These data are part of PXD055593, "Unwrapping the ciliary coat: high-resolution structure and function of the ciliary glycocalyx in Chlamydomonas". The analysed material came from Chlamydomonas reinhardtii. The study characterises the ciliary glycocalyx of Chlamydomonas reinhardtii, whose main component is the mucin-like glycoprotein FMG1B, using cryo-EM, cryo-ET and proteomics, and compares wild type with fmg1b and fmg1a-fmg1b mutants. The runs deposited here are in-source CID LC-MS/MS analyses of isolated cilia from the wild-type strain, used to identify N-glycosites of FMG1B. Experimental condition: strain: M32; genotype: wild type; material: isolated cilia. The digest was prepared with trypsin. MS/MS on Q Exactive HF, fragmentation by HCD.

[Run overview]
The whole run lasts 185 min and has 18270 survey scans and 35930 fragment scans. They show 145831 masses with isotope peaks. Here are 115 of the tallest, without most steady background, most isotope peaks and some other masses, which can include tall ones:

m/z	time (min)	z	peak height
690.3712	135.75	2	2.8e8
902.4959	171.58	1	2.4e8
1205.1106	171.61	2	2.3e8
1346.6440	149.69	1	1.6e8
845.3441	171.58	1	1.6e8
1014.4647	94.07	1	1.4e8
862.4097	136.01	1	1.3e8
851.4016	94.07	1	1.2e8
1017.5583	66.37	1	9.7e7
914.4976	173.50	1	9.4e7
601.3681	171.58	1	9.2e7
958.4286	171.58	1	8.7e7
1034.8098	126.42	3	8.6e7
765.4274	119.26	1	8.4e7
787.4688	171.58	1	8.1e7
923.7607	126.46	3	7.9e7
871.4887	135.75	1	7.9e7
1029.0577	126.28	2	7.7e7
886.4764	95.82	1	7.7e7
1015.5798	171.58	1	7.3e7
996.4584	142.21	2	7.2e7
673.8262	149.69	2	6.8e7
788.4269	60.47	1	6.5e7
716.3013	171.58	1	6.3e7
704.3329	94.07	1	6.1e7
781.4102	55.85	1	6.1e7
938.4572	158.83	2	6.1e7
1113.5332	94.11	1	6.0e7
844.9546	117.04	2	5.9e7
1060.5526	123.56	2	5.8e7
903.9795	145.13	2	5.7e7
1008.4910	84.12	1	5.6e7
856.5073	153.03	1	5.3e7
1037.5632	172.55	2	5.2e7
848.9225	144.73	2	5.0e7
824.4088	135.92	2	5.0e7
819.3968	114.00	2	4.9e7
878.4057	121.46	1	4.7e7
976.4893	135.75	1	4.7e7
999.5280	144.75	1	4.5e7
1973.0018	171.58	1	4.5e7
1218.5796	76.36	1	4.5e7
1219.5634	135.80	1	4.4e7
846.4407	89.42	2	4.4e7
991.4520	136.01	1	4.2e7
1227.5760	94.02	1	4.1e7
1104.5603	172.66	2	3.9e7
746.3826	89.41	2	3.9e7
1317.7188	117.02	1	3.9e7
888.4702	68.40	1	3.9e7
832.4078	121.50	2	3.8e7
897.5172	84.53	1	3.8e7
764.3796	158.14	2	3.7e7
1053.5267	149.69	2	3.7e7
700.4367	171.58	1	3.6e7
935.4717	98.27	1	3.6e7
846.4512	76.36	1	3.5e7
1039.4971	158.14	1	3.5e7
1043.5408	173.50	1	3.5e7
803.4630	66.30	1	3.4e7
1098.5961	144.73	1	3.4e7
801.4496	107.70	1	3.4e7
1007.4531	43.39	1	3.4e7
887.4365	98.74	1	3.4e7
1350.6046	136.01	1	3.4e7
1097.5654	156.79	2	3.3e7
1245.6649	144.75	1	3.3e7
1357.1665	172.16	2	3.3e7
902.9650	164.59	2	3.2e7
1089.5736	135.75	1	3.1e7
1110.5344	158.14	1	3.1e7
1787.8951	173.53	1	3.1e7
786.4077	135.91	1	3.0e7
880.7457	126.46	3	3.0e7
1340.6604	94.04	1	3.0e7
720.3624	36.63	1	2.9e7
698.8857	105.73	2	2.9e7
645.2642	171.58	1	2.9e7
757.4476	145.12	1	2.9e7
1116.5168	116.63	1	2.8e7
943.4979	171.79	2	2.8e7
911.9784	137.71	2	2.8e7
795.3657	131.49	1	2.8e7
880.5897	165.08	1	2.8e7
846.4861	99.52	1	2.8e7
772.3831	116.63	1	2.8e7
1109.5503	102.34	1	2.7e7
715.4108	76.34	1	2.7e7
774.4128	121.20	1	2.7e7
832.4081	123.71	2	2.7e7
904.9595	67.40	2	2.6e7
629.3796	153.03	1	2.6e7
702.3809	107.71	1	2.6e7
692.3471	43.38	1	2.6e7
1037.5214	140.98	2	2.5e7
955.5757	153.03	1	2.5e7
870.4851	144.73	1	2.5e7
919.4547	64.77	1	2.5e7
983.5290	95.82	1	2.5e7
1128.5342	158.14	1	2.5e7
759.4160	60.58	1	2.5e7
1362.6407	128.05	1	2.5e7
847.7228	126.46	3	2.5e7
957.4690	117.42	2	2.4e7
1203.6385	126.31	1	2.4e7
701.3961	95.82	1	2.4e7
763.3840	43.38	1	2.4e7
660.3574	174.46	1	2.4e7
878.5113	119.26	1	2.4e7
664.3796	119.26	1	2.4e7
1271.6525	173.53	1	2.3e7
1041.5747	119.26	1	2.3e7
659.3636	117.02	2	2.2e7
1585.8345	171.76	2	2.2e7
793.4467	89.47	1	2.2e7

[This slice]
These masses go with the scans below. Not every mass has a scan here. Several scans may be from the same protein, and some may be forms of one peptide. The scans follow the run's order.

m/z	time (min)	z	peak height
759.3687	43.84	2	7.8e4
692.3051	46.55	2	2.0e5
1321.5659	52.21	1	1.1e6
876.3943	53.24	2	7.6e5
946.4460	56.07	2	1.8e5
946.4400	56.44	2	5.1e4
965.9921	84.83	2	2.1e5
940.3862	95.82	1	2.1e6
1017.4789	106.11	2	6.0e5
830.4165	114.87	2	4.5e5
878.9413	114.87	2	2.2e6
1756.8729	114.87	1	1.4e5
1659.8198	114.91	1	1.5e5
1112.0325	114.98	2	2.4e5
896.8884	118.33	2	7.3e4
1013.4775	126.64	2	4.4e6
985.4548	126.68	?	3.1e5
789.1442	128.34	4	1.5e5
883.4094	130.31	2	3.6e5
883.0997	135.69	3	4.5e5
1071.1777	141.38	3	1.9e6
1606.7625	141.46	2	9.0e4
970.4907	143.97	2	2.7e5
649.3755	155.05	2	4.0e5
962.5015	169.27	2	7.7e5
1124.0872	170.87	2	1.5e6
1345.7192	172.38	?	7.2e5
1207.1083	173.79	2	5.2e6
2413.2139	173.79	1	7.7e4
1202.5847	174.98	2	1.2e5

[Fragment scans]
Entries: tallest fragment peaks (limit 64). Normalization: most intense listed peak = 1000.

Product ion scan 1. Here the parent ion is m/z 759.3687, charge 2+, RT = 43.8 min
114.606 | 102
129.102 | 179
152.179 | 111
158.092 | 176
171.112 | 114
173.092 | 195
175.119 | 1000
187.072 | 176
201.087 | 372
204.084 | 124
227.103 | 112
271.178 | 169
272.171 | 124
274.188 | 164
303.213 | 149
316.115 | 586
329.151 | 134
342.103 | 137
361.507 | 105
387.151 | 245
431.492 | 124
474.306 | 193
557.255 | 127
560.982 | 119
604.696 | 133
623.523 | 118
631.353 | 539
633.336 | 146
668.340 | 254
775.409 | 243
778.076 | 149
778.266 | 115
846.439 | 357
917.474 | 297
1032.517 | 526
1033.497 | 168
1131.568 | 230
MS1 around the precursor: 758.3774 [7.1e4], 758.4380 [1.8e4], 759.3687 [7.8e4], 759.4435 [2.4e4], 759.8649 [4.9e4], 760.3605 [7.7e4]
Identified fragments: 175.119: y1, 303.213: y2, 633.336: y5, 775.409: y7, 846.439: y8, 917.474: y9, 1032.517: y10, 1131.568: y11, 201.087: b2, 316.115: b3, 387.151: b4, 158.092: y1-NH3, 173.092: a2, 171.112: int(AV), 187.072: int(DA)
Likeliest peptide: AEDAVDAAAASNEKR
How sure: 99%

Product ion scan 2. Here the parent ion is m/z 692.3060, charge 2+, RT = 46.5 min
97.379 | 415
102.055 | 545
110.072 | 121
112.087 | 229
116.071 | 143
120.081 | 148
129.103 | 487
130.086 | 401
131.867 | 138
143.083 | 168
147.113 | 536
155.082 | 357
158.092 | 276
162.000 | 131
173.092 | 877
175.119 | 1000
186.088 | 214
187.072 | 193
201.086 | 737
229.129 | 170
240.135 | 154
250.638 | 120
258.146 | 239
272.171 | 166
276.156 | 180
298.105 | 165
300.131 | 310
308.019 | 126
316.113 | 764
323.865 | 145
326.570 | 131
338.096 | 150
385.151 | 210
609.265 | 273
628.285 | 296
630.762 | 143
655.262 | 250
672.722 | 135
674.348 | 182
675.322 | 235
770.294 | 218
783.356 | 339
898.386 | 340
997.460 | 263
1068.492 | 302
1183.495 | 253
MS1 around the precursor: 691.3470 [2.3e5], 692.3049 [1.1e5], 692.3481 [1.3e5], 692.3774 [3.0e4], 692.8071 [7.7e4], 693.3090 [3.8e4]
Identified fragments: 147.113: y1, 783.356: y8, 898.386: y9, 997.460: y10, 1068.492: y11, 201.086: b2, 316.113: b3, 129.103: y1-H2O, 130.086: y1-NH3, 298.105: b3-H2O, 173.092: a2, 102.055: imm(E)
Likeliest peptide: AEDAVDAAAASNEK with a sodium ion in place of a proton (+21.982 Da); the site is not settled
How sure: 40%

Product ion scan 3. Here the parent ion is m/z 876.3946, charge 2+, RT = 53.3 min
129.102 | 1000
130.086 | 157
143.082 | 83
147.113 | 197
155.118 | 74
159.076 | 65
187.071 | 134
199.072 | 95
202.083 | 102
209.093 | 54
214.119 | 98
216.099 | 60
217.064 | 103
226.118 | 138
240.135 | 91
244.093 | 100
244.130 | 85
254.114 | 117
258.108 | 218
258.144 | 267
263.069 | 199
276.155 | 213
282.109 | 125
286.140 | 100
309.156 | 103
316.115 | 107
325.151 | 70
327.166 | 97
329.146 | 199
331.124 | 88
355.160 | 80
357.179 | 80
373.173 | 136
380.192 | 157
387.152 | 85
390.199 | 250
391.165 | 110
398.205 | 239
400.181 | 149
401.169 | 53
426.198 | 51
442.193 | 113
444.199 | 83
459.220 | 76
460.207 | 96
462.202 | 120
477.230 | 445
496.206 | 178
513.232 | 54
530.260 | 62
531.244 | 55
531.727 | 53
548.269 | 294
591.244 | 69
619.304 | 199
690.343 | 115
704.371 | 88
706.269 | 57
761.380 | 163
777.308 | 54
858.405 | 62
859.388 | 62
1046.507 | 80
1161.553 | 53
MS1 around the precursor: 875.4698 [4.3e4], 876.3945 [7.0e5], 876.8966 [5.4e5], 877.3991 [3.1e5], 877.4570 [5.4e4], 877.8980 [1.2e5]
Identified fragments: 147.113: y1, 276.155: y2, 390.199: y3, 477.230: y4, 548.269: y5, 619.304: y6, 690.343: y7, 761.380: y8, 1046.507: y11, 263.069: b2, 391.165: b3, 462.202: b4, 591.244: b5, 706.269: b6, 777.308: b7, 496.206: b9++, 531.727: b10++, 129.102: y1-H2O, 130.086: y1-NH3, 258.144: y2-H2O, 373.173: y3-NH3, 459.220: y4-H2O, 460.207: y4-NH3, 530.260: y5-H2O, 531.244: y5-NH3, 859.388: y9-NH3, 199.072: b2-CH4SO, 327.166: b3-CH4SO, 398.205: b4-CH4SO, 143.082: int(AA), 159.076: int(AS), 187.071: int(DA), 202.083: int(SN), 214.119: int(AAA), 216.099: int(NE-CO), 244.093: int(NE), 244.130: int(DK), 258.108: int(DAA), 286.140: int(DAV), 316.115: int(AED), 329.146: int(DAAA), 331.124: int(SNE), 357.179: int(AVDA), 387.152: int(AEDA), 401.169: int(DAVD)
Likeliest peptide: M(+15.99)DKAEDAVDAAAASNEK
How sure: 99%

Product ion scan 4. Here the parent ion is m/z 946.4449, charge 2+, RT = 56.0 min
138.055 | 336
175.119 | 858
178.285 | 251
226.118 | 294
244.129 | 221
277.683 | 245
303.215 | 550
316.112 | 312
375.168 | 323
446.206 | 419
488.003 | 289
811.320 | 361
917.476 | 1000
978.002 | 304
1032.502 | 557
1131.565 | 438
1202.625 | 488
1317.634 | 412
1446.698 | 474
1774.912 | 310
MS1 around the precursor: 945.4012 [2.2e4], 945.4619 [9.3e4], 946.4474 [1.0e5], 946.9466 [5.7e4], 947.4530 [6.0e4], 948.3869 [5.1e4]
Against scan 1, the neutral mass is about 374.15 Da heavier. Shared peaks include scan 1's y1, y2, y9, y10 and y11.
Identified fragments: 175.119: y1, 303.215: y2, 917.476: y9, 1032.502: y10, 1131.565: y11, 1202.625: y12, 1317.634: y13, 1446.698: y14, 375.168: b3, 446.206: b4, 244.129: int(DK), 316.112: int(AED)
Likeliest peptide: MDKAEDAVDAAAASNEKR
How sure: 99%

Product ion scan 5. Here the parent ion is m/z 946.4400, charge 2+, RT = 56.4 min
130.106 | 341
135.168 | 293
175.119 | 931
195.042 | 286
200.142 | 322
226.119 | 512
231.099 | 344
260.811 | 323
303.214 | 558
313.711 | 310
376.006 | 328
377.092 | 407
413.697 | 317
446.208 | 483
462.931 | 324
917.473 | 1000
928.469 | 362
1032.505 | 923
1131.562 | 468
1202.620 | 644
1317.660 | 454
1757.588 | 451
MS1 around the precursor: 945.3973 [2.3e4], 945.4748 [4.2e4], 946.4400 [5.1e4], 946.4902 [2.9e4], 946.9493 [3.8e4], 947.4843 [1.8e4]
Same precursor as scan 4 and at about the same time. Shared peaks include scan 4's b4, y1, y2, y9, y10, y11, y12 and y13.
Identified fragments: 175.119: y1, 303.214: y2, 917.473: y9, 1032.505: y10, 1131.562: y11, 1202.620: y12, 1317.660: y13, 446.208: b4
Likeliest peptide: MDKAEDAVDAAAASNEKR
How sure: 90%

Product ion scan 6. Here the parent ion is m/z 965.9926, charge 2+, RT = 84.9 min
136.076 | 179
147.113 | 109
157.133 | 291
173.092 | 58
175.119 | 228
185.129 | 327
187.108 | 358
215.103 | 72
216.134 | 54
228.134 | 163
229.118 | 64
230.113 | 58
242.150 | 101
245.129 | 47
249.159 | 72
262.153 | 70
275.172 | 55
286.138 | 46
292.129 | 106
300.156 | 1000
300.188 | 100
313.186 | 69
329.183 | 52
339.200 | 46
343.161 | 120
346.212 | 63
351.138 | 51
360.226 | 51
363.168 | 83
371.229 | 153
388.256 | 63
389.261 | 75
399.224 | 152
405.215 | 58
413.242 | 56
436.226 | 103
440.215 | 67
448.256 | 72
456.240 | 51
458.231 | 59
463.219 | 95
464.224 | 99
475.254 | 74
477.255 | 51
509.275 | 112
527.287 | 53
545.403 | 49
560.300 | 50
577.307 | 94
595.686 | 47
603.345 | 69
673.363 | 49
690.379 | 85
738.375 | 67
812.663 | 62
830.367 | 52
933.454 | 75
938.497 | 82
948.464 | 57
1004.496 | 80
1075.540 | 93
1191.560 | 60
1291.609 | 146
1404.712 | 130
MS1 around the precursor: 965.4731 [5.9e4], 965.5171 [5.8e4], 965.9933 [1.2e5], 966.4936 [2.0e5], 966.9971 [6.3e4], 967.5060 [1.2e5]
Identified fragments: 147.113: y1, 360.226: y3, 475.254: y4, 603.345: y5, 690.379: y6, 933.454: y8, 1004.496: y9, 1075.540: y10, 1291.609: y12, 1404.712: y13, 185.129: b2, 300.156: b3, 399.224: b4, 527.287: b5, 458.231: y4-NH3, 673.363: y6-NH3, 509.275: b5-H2O, 157.133: a2, 371.229: a4, 187.108: int(DV-CO), 215.103: int(DV), 216.134: int(SK), 228.134: int(VQ), 229.118: int(LD), 242.150: int(QI), 343.161: int(DVQ)
Likeliest peptide: ALDVQITDAANESKDNVK
How sure: 99%

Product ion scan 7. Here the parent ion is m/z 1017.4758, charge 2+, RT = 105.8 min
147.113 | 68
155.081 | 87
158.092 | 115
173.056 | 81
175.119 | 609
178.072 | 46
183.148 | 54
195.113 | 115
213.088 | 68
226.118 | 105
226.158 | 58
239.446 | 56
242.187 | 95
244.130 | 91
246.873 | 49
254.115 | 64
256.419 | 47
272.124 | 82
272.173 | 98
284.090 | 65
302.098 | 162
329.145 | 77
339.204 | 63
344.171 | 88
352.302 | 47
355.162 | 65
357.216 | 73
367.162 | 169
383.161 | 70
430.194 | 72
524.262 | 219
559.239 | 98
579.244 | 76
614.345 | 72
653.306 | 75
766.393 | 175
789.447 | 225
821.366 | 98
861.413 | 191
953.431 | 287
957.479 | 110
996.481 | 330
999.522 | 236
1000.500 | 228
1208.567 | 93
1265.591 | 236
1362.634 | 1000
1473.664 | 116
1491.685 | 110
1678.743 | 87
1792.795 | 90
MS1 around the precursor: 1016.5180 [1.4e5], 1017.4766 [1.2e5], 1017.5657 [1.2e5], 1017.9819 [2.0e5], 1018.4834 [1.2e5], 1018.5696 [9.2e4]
Identified fragments: 175.119: y1, 524.262: y3, 653.306: y4, 766.393: y5, 996.481: y7, 1208.567: y9, 1265.591: y10, 1362.634: y11, 1491.685: y12, 1792.795: y15, 242.187: b2, 357.216: b3, 158.092: y1-NH3, 344.171: y2-NH3, 1473.664: y12-H2O, 339.204: b3-H2O, 155.081: int(PG), 173.056: int(DG), 213.088: int(PD), 244.130: int(KD), 284.090: int(DGE-H2O), 302.098: int(DGE), 367.162: int(PGPD), 430.194: int(KDGE)
Likeliest peptide: IKDGEEPGPDTELEYWR
How sure: 99%

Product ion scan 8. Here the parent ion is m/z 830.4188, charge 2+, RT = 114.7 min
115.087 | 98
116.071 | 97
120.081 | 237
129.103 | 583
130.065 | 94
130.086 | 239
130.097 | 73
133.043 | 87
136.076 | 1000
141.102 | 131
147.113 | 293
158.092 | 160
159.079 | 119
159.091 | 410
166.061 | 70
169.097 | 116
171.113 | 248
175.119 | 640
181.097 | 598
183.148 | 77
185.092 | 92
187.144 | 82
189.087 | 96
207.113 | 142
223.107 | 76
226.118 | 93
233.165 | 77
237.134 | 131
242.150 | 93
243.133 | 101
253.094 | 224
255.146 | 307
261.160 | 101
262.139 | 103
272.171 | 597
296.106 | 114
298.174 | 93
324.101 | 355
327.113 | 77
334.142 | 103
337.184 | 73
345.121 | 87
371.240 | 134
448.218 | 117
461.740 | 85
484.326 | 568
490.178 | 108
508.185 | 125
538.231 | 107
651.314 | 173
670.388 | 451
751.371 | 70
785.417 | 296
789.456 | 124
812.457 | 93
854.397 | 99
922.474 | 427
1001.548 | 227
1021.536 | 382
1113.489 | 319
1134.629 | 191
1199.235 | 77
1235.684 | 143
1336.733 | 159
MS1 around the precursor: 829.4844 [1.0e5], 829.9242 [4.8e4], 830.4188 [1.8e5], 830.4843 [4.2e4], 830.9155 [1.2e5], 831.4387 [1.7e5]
Identified fragments: 175.119: y1, 272.171: y2, 371.240: y3, 484.326: y4, 670.388: y6, 785.417: y7, 922.474: y8, 461.740: y8++, 1021.536: y9, 1134.629: y10, 1235.684: y11, 1336.733: y12, 324.101: b2, 158.092: y1-NH3, 255.146: y2-NH3, 508.185: b4-H2O, 296.106: a2, 237.134: int(VH), 253.094: int(HD), 133.043: imm(C(cam)), 136.076: imm(Y)
Likeliest peptide: YC(+57.02)TTIVHDADLVPR
How sure: 99%

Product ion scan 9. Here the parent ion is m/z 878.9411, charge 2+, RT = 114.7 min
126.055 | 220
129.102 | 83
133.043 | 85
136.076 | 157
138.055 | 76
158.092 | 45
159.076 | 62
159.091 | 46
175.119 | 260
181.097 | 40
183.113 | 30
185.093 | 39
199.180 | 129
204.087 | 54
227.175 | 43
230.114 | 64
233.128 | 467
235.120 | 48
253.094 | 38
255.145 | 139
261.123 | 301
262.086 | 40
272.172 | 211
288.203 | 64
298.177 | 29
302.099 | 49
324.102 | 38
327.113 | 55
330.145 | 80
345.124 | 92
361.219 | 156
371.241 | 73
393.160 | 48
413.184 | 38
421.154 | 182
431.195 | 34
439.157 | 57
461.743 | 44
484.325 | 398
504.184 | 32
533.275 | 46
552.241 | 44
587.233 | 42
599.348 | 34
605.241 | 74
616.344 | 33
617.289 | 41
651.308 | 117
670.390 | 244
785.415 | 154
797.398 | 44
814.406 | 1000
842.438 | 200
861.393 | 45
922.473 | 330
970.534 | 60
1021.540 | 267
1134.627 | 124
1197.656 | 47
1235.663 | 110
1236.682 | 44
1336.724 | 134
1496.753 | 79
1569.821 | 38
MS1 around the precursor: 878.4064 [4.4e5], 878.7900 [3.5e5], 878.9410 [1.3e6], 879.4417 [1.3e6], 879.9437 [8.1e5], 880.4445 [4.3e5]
Relative to scan 8, the neutral mass is about 97.04 Da heavier. The two peak together, so the shorter may have broken off the longer in the ion source. Recurring here: scan 8's y6, y7, y8, y8++, y9, y10, y11 and y12. Shifted by that mass: scan 8's b2 to 421.154 (b3 here).
Identified fragments: 175.119: y1, 272.172: y2, 371.241: y3, 484.325: y4, 599.348: y5, 670.390: y6, 785.415: y7, 922.473: y8, 461.743: y8++, 1021.540: y9, 1134.627: y10, 1235.663: y11, 1336.724: y12, 1496.753: y13, 261.123: b2, 421.154: b3, 158.092: y1-NH3, 255.145: y2-NH3, 605.241: b5-H2O, 233.128: a2, 393.160: a3, 253.094: int(HD), 262.086: int(C(+57.02)T), 302.099: int(DAD), 324.102: int(YC(+57.02)), 439.157: int(HDAD), 133.043: imm(C(cam)), 136.076: imm(Y)
Likeliest peptide: PYC(+57.02)TTIVHDADLVPR
How sure: 99%

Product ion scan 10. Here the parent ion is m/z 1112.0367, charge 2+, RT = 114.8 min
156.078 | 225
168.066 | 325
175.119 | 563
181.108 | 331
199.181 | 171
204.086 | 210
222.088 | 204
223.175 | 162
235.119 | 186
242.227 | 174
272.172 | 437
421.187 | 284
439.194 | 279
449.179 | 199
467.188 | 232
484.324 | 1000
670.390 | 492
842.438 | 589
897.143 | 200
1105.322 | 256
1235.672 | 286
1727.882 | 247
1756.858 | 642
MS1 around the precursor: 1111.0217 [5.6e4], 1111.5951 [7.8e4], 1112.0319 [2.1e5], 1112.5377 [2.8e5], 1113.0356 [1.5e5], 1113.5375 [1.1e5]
Against scan 9, the neutral mass is about 466.19 Da heavier. The peaks in common include scan 9's y1, y2, y4, y6 and y11.
Identified fragments: 175.119: y1, 272.172: y2, 484.324: y4, 670.390: y6, 1235.672: y11, 1756.858: y15, 467.188: b4, 449.179: b4-H2O, 439.194: a4, 235.119: int(HP)
Likeliest peptide: EEAHPYC(+57.02)TTIVHDADLVPR
How sure: 90%

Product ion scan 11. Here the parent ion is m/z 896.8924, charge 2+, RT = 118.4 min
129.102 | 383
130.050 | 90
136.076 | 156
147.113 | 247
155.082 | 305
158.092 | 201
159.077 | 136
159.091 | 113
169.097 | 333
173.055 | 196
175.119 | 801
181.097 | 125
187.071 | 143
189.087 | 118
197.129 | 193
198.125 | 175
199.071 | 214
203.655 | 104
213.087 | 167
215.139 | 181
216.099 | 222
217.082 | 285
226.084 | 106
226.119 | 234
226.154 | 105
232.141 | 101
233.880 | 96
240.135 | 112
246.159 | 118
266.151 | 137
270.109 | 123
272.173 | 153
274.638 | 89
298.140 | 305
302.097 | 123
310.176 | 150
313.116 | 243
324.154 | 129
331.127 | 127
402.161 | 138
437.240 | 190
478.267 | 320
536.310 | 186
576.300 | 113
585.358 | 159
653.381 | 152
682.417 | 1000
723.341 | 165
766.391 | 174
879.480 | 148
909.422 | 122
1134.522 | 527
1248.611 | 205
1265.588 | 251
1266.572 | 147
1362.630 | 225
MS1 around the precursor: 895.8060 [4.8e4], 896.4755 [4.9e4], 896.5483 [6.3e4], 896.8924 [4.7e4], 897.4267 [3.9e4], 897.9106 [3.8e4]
Compared with scan 7, this peptide measures about 241.17 Da lighter. Recurring here: that scan's y1, y5, y10 and y11.
Identified fragments: 175.119: y1, 766.391: y5, 1265.588: y10, 1362.630: y11, 173.055: b2, 302.097: b3, 158.092: y1-NH3, 136.076: imm(Y), 159.091: imm(W)
Likeliest peptide: DGEEPGPDTELEYWR
How sure: 80%

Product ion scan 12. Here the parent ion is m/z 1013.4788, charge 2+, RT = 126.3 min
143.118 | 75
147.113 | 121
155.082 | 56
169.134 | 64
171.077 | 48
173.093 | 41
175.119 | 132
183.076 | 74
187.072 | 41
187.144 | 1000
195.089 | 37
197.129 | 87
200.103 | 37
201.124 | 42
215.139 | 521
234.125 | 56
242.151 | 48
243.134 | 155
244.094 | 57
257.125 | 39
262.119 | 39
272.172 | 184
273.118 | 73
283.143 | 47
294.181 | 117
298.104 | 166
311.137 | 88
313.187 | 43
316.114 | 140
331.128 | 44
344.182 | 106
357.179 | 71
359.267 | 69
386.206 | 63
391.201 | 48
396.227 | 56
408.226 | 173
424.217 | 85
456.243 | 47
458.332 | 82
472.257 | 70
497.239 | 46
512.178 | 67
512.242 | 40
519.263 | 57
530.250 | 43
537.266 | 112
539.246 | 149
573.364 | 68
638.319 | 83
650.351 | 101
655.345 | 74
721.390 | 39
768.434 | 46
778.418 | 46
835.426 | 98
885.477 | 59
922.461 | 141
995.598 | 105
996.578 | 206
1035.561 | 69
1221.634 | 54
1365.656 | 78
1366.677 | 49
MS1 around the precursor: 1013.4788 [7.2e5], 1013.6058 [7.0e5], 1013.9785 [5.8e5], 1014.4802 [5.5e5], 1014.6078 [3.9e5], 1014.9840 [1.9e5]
Identified fragments: 147.113: y1, 294.181: y2, 408.226: y3, 537.266: y4, 650.351: y5, 721.390: y6, 778.418: y7, 835.426: y8, 922.461: y9, 1035.561: y10, 1365.656: y14, 215.139: b2, 344.182: b3, 530.250: b5, 391.201: y3-NH3, 519.263: y4-H2O, 197.129: b2-H2O, 512.242: b5-H2O, 187.144: a2, 187.072: int(AD), 201.124: int(LS), 234.125: int(NF-CO), 242.151: int(GAL), 243.134: int(LE), 244.094: int(EN), 262.119: int(NF), 273.118: int(SGGA), 298.104: int(EAD-H2O), 316.114: int(EAD), 357.179: int(LEN)
Likeliest peptide: TLEADMGSGELSGGALENFK
How sure: 99%

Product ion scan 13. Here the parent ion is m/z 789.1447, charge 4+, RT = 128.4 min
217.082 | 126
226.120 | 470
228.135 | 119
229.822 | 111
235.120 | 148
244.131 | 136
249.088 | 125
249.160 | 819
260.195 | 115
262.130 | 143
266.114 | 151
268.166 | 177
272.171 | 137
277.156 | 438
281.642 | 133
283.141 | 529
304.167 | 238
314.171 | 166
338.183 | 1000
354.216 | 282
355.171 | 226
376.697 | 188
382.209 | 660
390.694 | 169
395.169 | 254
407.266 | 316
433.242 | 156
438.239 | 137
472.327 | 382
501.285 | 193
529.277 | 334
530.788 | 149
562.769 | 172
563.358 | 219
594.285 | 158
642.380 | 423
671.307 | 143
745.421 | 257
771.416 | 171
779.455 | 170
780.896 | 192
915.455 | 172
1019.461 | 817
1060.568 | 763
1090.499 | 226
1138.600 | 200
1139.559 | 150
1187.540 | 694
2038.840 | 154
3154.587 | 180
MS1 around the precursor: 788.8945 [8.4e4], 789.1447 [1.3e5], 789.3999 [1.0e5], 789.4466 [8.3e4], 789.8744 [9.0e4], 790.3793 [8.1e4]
Identified fragments: 260.195: y2, 1060.568: y9, 530.788: y9++, 395.169: b4, 262.130: b5++, 355.171: b6++, 390.694: b7++
Likeliest peptide: HAADKWALDDVVMSSEVTHPPKDFESLK isolated at M+1
How sure: 60%

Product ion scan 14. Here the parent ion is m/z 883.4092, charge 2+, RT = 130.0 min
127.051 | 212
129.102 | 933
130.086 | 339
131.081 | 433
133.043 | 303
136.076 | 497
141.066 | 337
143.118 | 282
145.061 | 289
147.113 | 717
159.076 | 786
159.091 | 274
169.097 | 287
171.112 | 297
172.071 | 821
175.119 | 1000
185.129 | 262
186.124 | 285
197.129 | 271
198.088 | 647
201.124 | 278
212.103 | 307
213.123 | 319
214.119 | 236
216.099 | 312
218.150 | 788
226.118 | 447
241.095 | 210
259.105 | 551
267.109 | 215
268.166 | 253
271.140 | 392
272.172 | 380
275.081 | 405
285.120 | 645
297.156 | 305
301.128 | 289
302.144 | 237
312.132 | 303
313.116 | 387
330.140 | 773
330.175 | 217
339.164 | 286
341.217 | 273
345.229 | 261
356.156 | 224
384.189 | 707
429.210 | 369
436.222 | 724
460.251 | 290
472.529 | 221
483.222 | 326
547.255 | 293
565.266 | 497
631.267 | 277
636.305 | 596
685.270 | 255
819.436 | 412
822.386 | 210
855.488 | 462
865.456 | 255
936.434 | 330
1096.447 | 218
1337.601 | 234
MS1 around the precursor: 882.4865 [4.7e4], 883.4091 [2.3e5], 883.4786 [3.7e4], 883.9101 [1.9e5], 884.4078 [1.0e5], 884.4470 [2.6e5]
Identified fragments: 147.113: y1, 218.150: y2, 436.222: y4, 565.266: y5, 636.305: y6, 822.386: y7, 936.434: y8, 1096.447: y9, 1337.601: y12, 159.076: b2, 216.099: b3, 330.140: b4, 429.210: b5, 129.102: y1-H2O, 130.086: y1-NH3, 201.124: y2-NH3, 547.255: y5-H2O, 141.066: b2-H2O, 198.088: b3-H2O, 312.132: b4-H2O, 313.116: b4-NH3, 483.222: b6-NH3, 131.081: a2, 302.144: a4, 127.051: int(SG-H2O), 143.118: int(VA-CO), 145.061: int(SG), 171.112: int(VA), 172.071: int(GN), 186.124: int(NV-CO), 214.119: int(NV), 241.095: int(SGN-H2O), 259.105: int(SGN), 271.140: int(GNV), 275.081: int(C(+57.02)N), 301.128: int(NW), 341.217: int(VAGL), 133.043: imm(C(cam)), 159.091: imm(W)
Likeliest peptide: ASGNVAGLC(+57.02)NWAESMAK
How sure: 99%

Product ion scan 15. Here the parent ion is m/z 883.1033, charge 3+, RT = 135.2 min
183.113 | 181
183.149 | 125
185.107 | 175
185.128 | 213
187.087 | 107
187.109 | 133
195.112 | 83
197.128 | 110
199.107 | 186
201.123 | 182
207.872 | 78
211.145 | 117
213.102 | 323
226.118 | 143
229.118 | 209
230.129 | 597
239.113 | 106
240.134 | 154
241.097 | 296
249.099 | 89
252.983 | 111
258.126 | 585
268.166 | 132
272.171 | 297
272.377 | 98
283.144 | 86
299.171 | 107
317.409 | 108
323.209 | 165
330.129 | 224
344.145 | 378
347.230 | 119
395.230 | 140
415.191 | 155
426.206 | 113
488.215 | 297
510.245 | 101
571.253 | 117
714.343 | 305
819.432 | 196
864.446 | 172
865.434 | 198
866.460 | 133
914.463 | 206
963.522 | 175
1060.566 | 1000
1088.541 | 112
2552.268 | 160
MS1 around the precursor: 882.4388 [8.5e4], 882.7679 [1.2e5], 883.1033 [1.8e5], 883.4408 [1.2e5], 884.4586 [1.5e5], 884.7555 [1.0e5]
Identified fragments: 347.230: y3, 866.460: y7, 963.522: y8, 1060.566: y9, 258.126: b2, 230.129: a2, 323.209: int(PPK), 330.129: int(DDV), 344.145: int(LDD), 714.343: int(PPKDFE)
Likeliest peptide: WALDDVVM(+15.99)SSEVTHPPKDFESLK isolated at M+1
How sure: 60%

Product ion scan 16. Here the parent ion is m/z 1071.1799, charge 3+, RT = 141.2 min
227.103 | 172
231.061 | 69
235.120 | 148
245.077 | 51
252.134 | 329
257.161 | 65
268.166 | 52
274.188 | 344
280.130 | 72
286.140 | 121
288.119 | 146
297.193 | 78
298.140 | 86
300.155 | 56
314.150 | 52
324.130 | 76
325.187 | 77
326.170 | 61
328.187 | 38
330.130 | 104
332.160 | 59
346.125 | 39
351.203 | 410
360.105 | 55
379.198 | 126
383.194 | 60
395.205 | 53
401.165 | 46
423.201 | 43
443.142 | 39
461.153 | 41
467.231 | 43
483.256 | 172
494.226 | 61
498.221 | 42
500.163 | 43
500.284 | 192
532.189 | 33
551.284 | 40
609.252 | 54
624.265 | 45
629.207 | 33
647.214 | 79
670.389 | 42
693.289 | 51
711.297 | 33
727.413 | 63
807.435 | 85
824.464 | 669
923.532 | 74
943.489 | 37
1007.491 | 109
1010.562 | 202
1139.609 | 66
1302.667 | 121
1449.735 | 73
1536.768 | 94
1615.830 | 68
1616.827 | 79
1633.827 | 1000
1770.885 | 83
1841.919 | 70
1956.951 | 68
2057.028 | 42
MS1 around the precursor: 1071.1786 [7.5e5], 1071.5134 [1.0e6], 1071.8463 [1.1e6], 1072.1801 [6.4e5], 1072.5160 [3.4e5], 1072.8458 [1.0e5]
Identified fragments: 274.188: y2, 500.284: y4, 670.389: y6, 727.413: y7, 824.464: y8, 923.532: y9, 1010.562: y10, 1139.609: y11, 1302.667: y12, 1449.735: y13, 1536.768: y14, 1633.827: y15, 1770.885: y16, 1841.919: y17, 1956.951: y18, 227.103: b2, 298.140: b3, 257.161: y2-NH3, 483.256: y4-NH3, 807.435: y8-NH3, 280.130: b3-H2O, 379.198: b4-H2O, 494.226: b5-H2O, 609.252: b6-H2O, 231.061: int(DD), 235.120: int(HP), 245.077: int(DE), 268.166: int(PAV), 286.140: int(AVD), 288.119: int(ETG), 300.155: int(GEI), 314.150: int(PSF-H2O), 324.130: int(DAH), 325.187: int(PGGL), 326.170: int(PEV), 328.187: int(IVD), 330.130: int(VDD), 332.160: int(PSF), 346.125: int(DET), 360.105: int(DDE), 383.194: int(PAVD), 401.165: int(AVDD), 423.201: int(VDAH), 461.153: int(DDET), 498.221: int(PAVDD), 551.284: int(PGGLPE), 624.265: int(PSFYE), 711.297: int(PSFYES)
Likeliest peptide: EPAVDDETGEIVDAHPSFYESVPGGLPEVR
How sure: 99%

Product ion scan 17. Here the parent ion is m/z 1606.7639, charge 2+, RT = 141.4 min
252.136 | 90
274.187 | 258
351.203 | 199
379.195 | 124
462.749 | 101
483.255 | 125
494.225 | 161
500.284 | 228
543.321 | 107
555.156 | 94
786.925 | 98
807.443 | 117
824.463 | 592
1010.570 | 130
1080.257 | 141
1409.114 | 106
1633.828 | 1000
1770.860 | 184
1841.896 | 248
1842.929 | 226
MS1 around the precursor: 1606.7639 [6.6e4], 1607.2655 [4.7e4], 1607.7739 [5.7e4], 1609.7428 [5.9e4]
Identified fragments: 274.187: y2, 500.284: y4, 824.463: y8, 1010.570: y10, 1633.828: y15, 1770.860: y16, 1841.896: y17, 483.255: y4-NH3, 807.443: y8-NH3, 379.195: b4-H2O, 494.225: b5-H2O
Likeliest peptide: EPAVDDETGEIVDAHPSFYESVPGGLPEVR isolated at M+1
How sure: 60%

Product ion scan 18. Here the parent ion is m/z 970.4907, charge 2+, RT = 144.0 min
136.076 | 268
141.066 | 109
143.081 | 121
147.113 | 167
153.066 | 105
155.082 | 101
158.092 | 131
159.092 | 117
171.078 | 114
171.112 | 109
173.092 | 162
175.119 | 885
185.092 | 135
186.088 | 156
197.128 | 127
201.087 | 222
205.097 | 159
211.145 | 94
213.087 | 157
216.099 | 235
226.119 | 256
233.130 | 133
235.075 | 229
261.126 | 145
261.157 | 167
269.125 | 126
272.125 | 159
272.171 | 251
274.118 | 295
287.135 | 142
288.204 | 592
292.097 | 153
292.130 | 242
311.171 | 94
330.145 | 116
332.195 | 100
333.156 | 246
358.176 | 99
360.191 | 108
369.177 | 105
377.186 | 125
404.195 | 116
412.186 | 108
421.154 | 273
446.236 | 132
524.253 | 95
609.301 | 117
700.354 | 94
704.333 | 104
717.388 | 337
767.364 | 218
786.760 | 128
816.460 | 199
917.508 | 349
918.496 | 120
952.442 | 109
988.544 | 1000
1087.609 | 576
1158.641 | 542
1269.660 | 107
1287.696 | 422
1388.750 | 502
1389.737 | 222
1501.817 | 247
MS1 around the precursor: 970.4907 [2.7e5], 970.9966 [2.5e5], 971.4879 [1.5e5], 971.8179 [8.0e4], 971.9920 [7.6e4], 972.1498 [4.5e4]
Identified fragments: 175.119: y1, 288.204: y2, 717.388: y7, 816.460: y8, 917.508: y9, 988.544: y10, 1087.609: y11, 1158.641: y12, 1287.696: y13, 1388.750: y14, 1501.817: y15, 205.097: b2, 292.130: b3, 952.442: b9, 158.092: y1-NH3, 700.354: y7-NH3, 1269.660: y13-H2O, 274.118: b3-H2O, 421.154: b4-H2O, 155.082: int(AT-H2O), 171.112: int(AV), 173.092: int(AT), 201.087: int(EA), 233.130: int(M(+15.99)L-CO), 235.075: int(SM(+15.99)), 261.126: int(M(+15.99)L), 292.097: int(GSM(+15.99))
Likeliest peptide: FGSM(+15.99)LTEAVATVSGGVELR
How sure: 99%

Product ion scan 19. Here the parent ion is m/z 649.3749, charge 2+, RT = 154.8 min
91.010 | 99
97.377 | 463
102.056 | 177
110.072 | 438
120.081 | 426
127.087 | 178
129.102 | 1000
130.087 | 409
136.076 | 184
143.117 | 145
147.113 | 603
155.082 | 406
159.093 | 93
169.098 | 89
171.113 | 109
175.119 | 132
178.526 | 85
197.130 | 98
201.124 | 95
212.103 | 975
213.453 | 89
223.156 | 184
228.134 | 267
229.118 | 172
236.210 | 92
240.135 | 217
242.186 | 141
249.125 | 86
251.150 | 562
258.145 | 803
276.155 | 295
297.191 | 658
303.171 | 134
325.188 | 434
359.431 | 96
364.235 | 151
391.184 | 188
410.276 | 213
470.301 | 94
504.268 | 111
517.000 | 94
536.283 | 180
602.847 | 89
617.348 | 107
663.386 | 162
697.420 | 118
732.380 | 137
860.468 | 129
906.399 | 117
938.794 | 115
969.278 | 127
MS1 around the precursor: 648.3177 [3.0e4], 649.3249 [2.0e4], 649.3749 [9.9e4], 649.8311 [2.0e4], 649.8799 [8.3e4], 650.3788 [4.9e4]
Identified fragments: 147.113: y1, 276.155: y2, 391.184: y3, 504.268: y4, 617.348: y5, 732.380: y6, 860.468: y7, 155.082: b2, 212.103: b3, 325.188: b4, 129.102: y1-H2O, 130.087: y1-NH3, 258.145: y2-H2O, 663.386: b7-H2O, 127.087: a2, 297.191: a4, 228.134: int(GGL), 470.301: int(LLKD), 102.056: imm(E)
Likeliest peptide: PGGLLKDLLDEK
How sure: 99%

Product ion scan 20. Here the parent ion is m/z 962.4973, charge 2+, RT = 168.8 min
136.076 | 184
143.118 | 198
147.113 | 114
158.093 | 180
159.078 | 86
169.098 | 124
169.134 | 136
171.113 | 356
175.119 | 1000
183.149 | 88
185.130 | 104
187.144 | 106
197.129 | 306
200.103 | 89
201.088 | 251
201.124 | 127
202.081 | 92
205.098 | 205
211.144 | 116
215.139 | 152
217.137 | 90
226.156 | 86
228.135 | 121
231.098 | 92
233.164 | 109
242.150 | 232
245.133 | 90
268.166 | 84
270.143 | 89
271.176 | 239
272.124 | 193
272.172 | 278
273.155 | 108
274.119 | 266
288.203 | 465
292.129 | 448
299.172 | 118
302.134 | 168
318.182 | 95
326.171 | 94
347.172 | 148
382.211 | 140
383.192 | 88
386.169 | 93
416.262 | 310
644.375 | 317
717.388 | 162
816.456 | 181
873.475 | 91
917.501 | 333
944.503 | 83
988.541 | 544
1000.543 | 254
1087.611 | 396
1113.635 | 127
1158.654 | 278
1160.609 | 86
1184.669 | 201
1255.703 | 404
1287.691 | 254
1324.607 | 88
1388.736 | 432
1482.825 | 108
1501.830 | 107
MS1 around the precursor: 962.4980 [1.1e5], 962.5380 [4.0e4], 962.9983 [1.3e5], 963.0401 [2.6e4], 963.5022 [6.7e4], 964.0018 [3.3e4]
Compared with scan 18, this peptide measures about 15.99 Da lighter. Shared peaks include scan 18's y8, y9, y10, y11, y12, y13, y14 and y15.
Identified fragments: 175.119: y1, 288.203: y2, 717.388: y7, 816.456: y8, 917.501: y9, 988.541: y10, 1087.611: y11, 1158.654: y12, 1287.691: y13, 1388.736: y14, 1501.830: y15, 205.098: b2, 292.129: b3, 158.093: y1-NH3, 271.176: y2-NH3, 274.119: b3-H2O, 143.118: int(AV-CO), 171.113: int(AV), 187.144: int(LT-CO), 197.129: int(LT-H2O), 201.088: int(EA), 201.124: int(TV), 202.081: int(SGG), 215.139: int(LT), 217.137: int(ML-CO), 231.098: int(TE), 242.150: int(AVA), 245.133: int(ML), 302.134: int(TEA)
Likeliest peptide: FGSMLTEAVATVSGGVELR
How sure: 99%

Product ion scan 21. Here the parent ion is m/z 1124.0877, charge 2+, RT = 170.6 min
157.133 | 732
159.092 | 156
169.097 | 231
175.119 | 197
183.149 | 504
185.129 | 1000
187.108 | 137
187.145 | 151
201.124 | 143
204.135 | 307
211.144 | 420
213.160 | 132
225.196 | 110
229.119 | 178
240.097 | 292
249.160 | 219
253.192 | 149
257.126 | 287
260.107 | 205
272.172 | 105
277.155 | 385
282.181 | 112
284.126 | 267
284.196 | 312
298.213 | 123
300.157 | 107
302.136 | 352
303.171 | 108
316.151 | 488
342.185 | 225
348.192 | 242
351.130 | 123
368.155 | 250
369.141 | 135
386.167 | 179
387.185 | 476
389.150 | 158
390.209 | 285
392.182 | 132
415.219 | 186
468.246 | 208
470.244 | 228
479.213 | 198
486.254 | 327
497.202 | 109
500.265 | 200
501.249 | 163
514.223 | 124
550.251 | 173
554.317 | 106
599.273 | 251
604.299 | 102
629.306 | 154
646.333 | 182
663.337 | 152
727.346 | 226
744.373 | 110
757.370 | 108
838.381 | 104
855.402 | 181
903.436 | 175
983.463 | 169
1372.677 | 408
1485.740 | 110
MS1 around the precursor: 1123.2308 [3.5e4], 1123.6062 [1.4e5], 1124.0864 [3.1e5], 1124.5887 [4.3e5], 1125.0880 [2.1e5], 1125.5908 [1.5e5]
Identified fragments: 204.135: y2, 390.209: y3, 646.333: y5, 903.436: y7, 1372.677: y11, 1485.740: y12, 185.129: b2, 284.196: b3, 486.254: b5, 187.108: y2-NH3, 500.265: y4-H2O, 501.249: y4-NH3, 629.306: y5-NH3, 757.370: y6-NH3, 468.246: b5-H2O, 157.133: a2, 284.126: int(VSD-H2O), 302.136: int(VSD), 316.151: int(SDL), 342.185: int(PIM), 368.155: int(QEQ-H2O), 386.167: int(QEQ), 389.150: int(MQE), 392.182: int(DLY), 415.219: int(IVSD), 470.244: int(PIMQ), 479.213: int(SDLY), 514.223: int(QEQQ), 727.346: int(PIMQEQ), 159.092: imm(W)
Likeliest peptide: AIVSDLYLPIMQEQQQWGK
How sure: 99%

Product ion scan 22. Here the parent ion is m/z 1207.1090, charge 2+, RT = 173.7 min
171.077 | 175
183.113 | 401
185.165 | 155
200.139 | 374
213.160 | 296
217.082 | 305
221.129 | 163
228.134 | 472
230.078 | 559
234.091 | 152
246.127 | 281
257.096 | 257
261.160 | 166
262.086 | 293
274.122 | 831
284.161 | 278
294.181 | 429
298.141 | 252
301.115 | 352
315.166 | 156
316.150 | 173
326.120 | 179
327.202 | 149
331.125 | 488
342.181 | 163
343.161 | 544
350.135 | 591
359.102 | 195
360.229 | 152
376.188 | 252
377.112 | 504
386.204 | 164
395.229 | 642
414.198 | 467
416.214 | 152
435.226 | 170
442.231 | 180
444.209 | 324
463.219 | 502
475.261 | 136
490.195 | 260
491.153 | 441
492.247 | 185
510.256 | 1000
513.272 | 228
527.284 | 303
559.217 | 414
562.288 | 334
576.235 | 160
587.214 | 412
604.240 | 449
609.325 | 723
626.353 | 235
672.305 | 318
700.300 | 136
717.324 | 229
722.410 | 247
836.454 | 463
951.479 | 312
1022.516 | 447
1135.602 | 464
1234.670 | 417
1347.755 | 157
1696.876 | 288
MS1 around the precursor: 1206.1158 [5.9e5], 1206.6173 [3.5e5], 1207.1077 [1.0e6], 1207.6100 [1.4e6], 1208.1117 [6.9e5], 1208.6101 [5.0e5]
Identified fragments: 294.181: y2, 395.229: y3, 510.256: y4, 609.325: y5, 722.410: y6, 836.454: y7, 951.479: y8, 1022.516: y9, 1135.602: y10, 1234.670: y11, 1347.755: y12, 1696.876: y15, 274.122: b2, 490.195: b4, 604.240: b5, 717.324: b6, 492.247: y4-H2O, 587.214: b5-NH3, 700.300: b6-NH3, 246.127: a2, 298.141: int(ISD-H2O), 301.115: int(ADN), 315.166: int(NIS), 316.150: int(ISD), 327.202: int(NLV), 331.125: int(TDN), 343.161: int(DNI), 350.135: int(SDF), 359.102: int(C(+57.02)TD-H2O), 360.229: int(FIV), 376.188: int(DFI), 377.112: int(C(+57.02)TD), 414.198: int(LADN), 442.231: int(DNLV), 444.209: int(TDNI), 463.219: int(ISDF), 491.153: int(C(+57.02)TDN)
Likeliest peptide: LC(+57.02)TDNISDFIVLADNLVDTFK
How sure: 99%

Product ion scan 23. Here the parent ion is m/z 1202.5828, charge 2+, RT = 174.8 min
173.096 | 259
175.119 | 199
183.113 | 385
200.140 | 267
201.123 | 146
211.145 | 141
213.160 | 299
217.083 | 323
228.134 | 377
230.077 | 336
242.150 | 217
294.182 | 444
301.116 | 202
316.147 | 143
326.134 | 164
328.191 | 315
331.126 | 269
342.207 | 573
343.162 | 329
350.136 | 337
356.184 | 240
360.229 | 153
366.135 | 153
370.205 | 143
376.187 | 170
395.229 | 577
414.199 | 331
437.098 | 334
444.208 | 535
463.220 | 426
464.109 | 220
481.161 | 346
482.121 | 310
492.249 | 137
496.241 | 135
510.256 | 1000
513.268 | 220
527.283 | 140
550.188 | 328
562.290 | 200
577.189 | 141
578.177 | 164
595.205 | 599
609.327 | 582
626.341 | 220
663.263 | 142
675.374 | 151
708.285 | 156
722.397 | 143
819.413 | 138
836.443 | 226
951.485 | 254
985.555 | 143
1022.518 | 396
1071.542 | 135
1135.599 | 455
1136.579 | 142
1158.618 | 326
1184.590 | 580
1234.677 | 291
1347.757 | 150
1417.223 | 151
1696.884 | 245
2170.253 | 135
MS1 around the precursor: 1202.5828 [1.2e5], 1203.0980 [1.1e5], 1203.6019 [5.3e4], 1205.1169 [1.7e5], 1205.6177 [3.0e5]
Against scan 22, this peptide measures about 9.05 Da lighter. The peaks in common include scan 22's y5, y7, y8, y9, y10, y11, y12 and y15. Shifted by that mass: that scan's b6 to 708.285.
Identified fragments: 294.182: y2, 395.229: y3, 510.256: y4, 609.327: y5, 836.443: y7, 951.485: y8, 1022.518: y9, 1135.599: y10, 1234.677: y11, 1347.757: y12, 1696.884: y15, 366.135: b3, 481.161: b4, 595.205: b5, 708.285: b6, 492.249: y4-H2O, 577.189: b5-H2O, 578.177: b5-NH3, 301.116: int(ADN), 331.126: int(TDN), 343.162: int(DNI), 350.136: int(SDF), 360.229: int(FIV), 376.187: int(DFI), 414.199: int(LADN), 444.208: int(TDNI), 463.220: int(ISDF), 482.121: int(C(+47.98)TDN)
Likeliest peptide: LC(+47.98)TDNISDFIVLADNLVDTFK
How sure: 85%

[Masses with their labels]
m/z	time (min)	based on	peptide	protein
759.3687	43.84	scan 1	AEDAVDAAAASNEKR	Fungal lipase-type domain-containing protein (A0A2K3DE56)
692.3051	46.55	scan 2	AEDAVDAAAASNEK + a sodium ion in place of a proton (+21.982 Da) (site open) (only a guess)	Fungal lipase-type domain-containing protein (A0A2K3DE56), if the peptide is right
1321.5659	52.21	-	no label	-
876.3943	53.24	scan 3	M(+15.99)DKAEDAVDAAAASNEK	Fungal lipase-type domain-containing protein (A0A2K3DE56)
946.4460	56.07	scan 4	MDKAEDAVDAAAASNEKR	Fungal lipase-type domain-containing protein (A0A2K3DE56)
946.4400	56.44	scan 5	MDKAEDAVDAAAASNEKR	Fungal lipase-type domain-containing protein (A0A2K3DE56)
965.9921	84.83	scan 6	ALDVQITDAANESKDNVK	a variant or close relative of ODA2
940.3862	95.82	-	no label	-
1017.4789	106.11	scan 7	IKDGEEPGPDTELEYWR	a variant or close relative of ODA2
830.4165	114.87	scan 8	YC(+57.02)TTIVHDADLVPR	Fungal lipase-type domain-containing protein (A0A2K3DE56)
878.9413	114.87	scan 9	PYC(+57.02)TTIVHDADLVPR	Fungal lipase-type domain-containing protein (A0A2K3DE56)
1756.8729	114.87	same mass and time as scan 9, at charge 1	PYC(+57.02)TTIVHDADLVPR	Fungal lipase-type domain-containing protein (A0A2K3DE56)
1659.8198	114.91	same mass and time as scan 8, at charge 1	YC(+57.02)TTIVHDADLVPR	Fungal lipase-type domain-containing protein (A0A2K3DE56)
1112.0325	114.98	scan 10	EEAHPYC(+57.02)TTIVHDADLVPR	Fungal lipase-type domain-containing protein (A0A2K3DE56)
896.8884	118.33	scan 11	DGEEPGPDTELEYWR (uncertain)	a variant or close relative of ODA2, if the peptide is right
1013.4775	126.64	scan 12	TLEADMGSGELSGGALENFK	a variant or close relative of ODA2
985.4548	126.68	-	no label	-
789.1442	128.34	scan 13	HAADKWALDDVVMSSEVTHPPKDFESLK isolated at M+1 (uncertain)	a variant or close relative of ODA2, if the peptide is right
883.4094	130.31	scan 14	ASGNVAGLC(+57.02)NWAESMAK	a variant or close relative of ODA2
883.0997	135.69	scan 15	WALDDVVM(+15.99)SSEVTHPPKDFESLK isolated at M+1 (uncertain)	a variant or close relative of ODA2, if the peptide is right
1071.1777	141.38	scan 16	EPAVDDETGEIVDAHPSFYESVPGGLPEVR	a variant or close relative of ODA2
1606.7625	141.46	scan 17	EPAVDDETGEIVDAHPSFYESVPGGLPEVR isolated at M+1 (uncertain)	a variant or close relative of ODA2, if the peptide is right
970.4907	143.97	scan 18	FGSM(+15.99)LTEAVATVSGGVELR	a variant or close relative of ODA2
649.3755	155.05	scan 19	PGGLLKDLLDEK	Fungal lipase-type domain-containing protein (A0A2K3DE56)
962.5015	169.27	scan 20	FGSMLTEAVATVSGGVELR	a variant or close relative of ODA2
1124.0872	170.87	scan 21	AIVSDLYLPIMQEQQQWGK	ODA2
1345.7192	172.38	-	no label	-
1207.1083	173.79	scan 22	LC(+57.02)TDNISDFIVLADNLVDTFK	Fungal lipase-type domain-containing protein (A0A2K3DE56)
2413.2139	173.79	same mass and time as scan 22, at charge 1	LC(+57.02)TDNISDFIVLADNLVDTFK	Fungal lipase-type domain-containing protein (A0A2K3DE56)
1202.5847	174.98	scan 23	LC(+47.98)TDNISDFIVLADNLVDTFK	Fungal lipase-type domain-containing protein (A0A2K3DE56)

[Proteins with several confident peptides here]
- Scans 1, 3, 4, 5, 8, 9, 10, 19, 22 and 23: 8 peptides of Fungal lipase-type domain-containing protein (CHLRE_09g390615v5, A0A2K3DE56). These scans cover residues 317-356 and 390-419 of its 483 residues. Scan 2 may belong here too.
- Scans 6, 7, 12, 14, 16, 18, 20 and 21: 7 peptides of Dynein gamma chain, flagellar outer arm (ODA2, Q39575) or of its close relatives. Scans 11, 13, 15 and 17 may belong here too.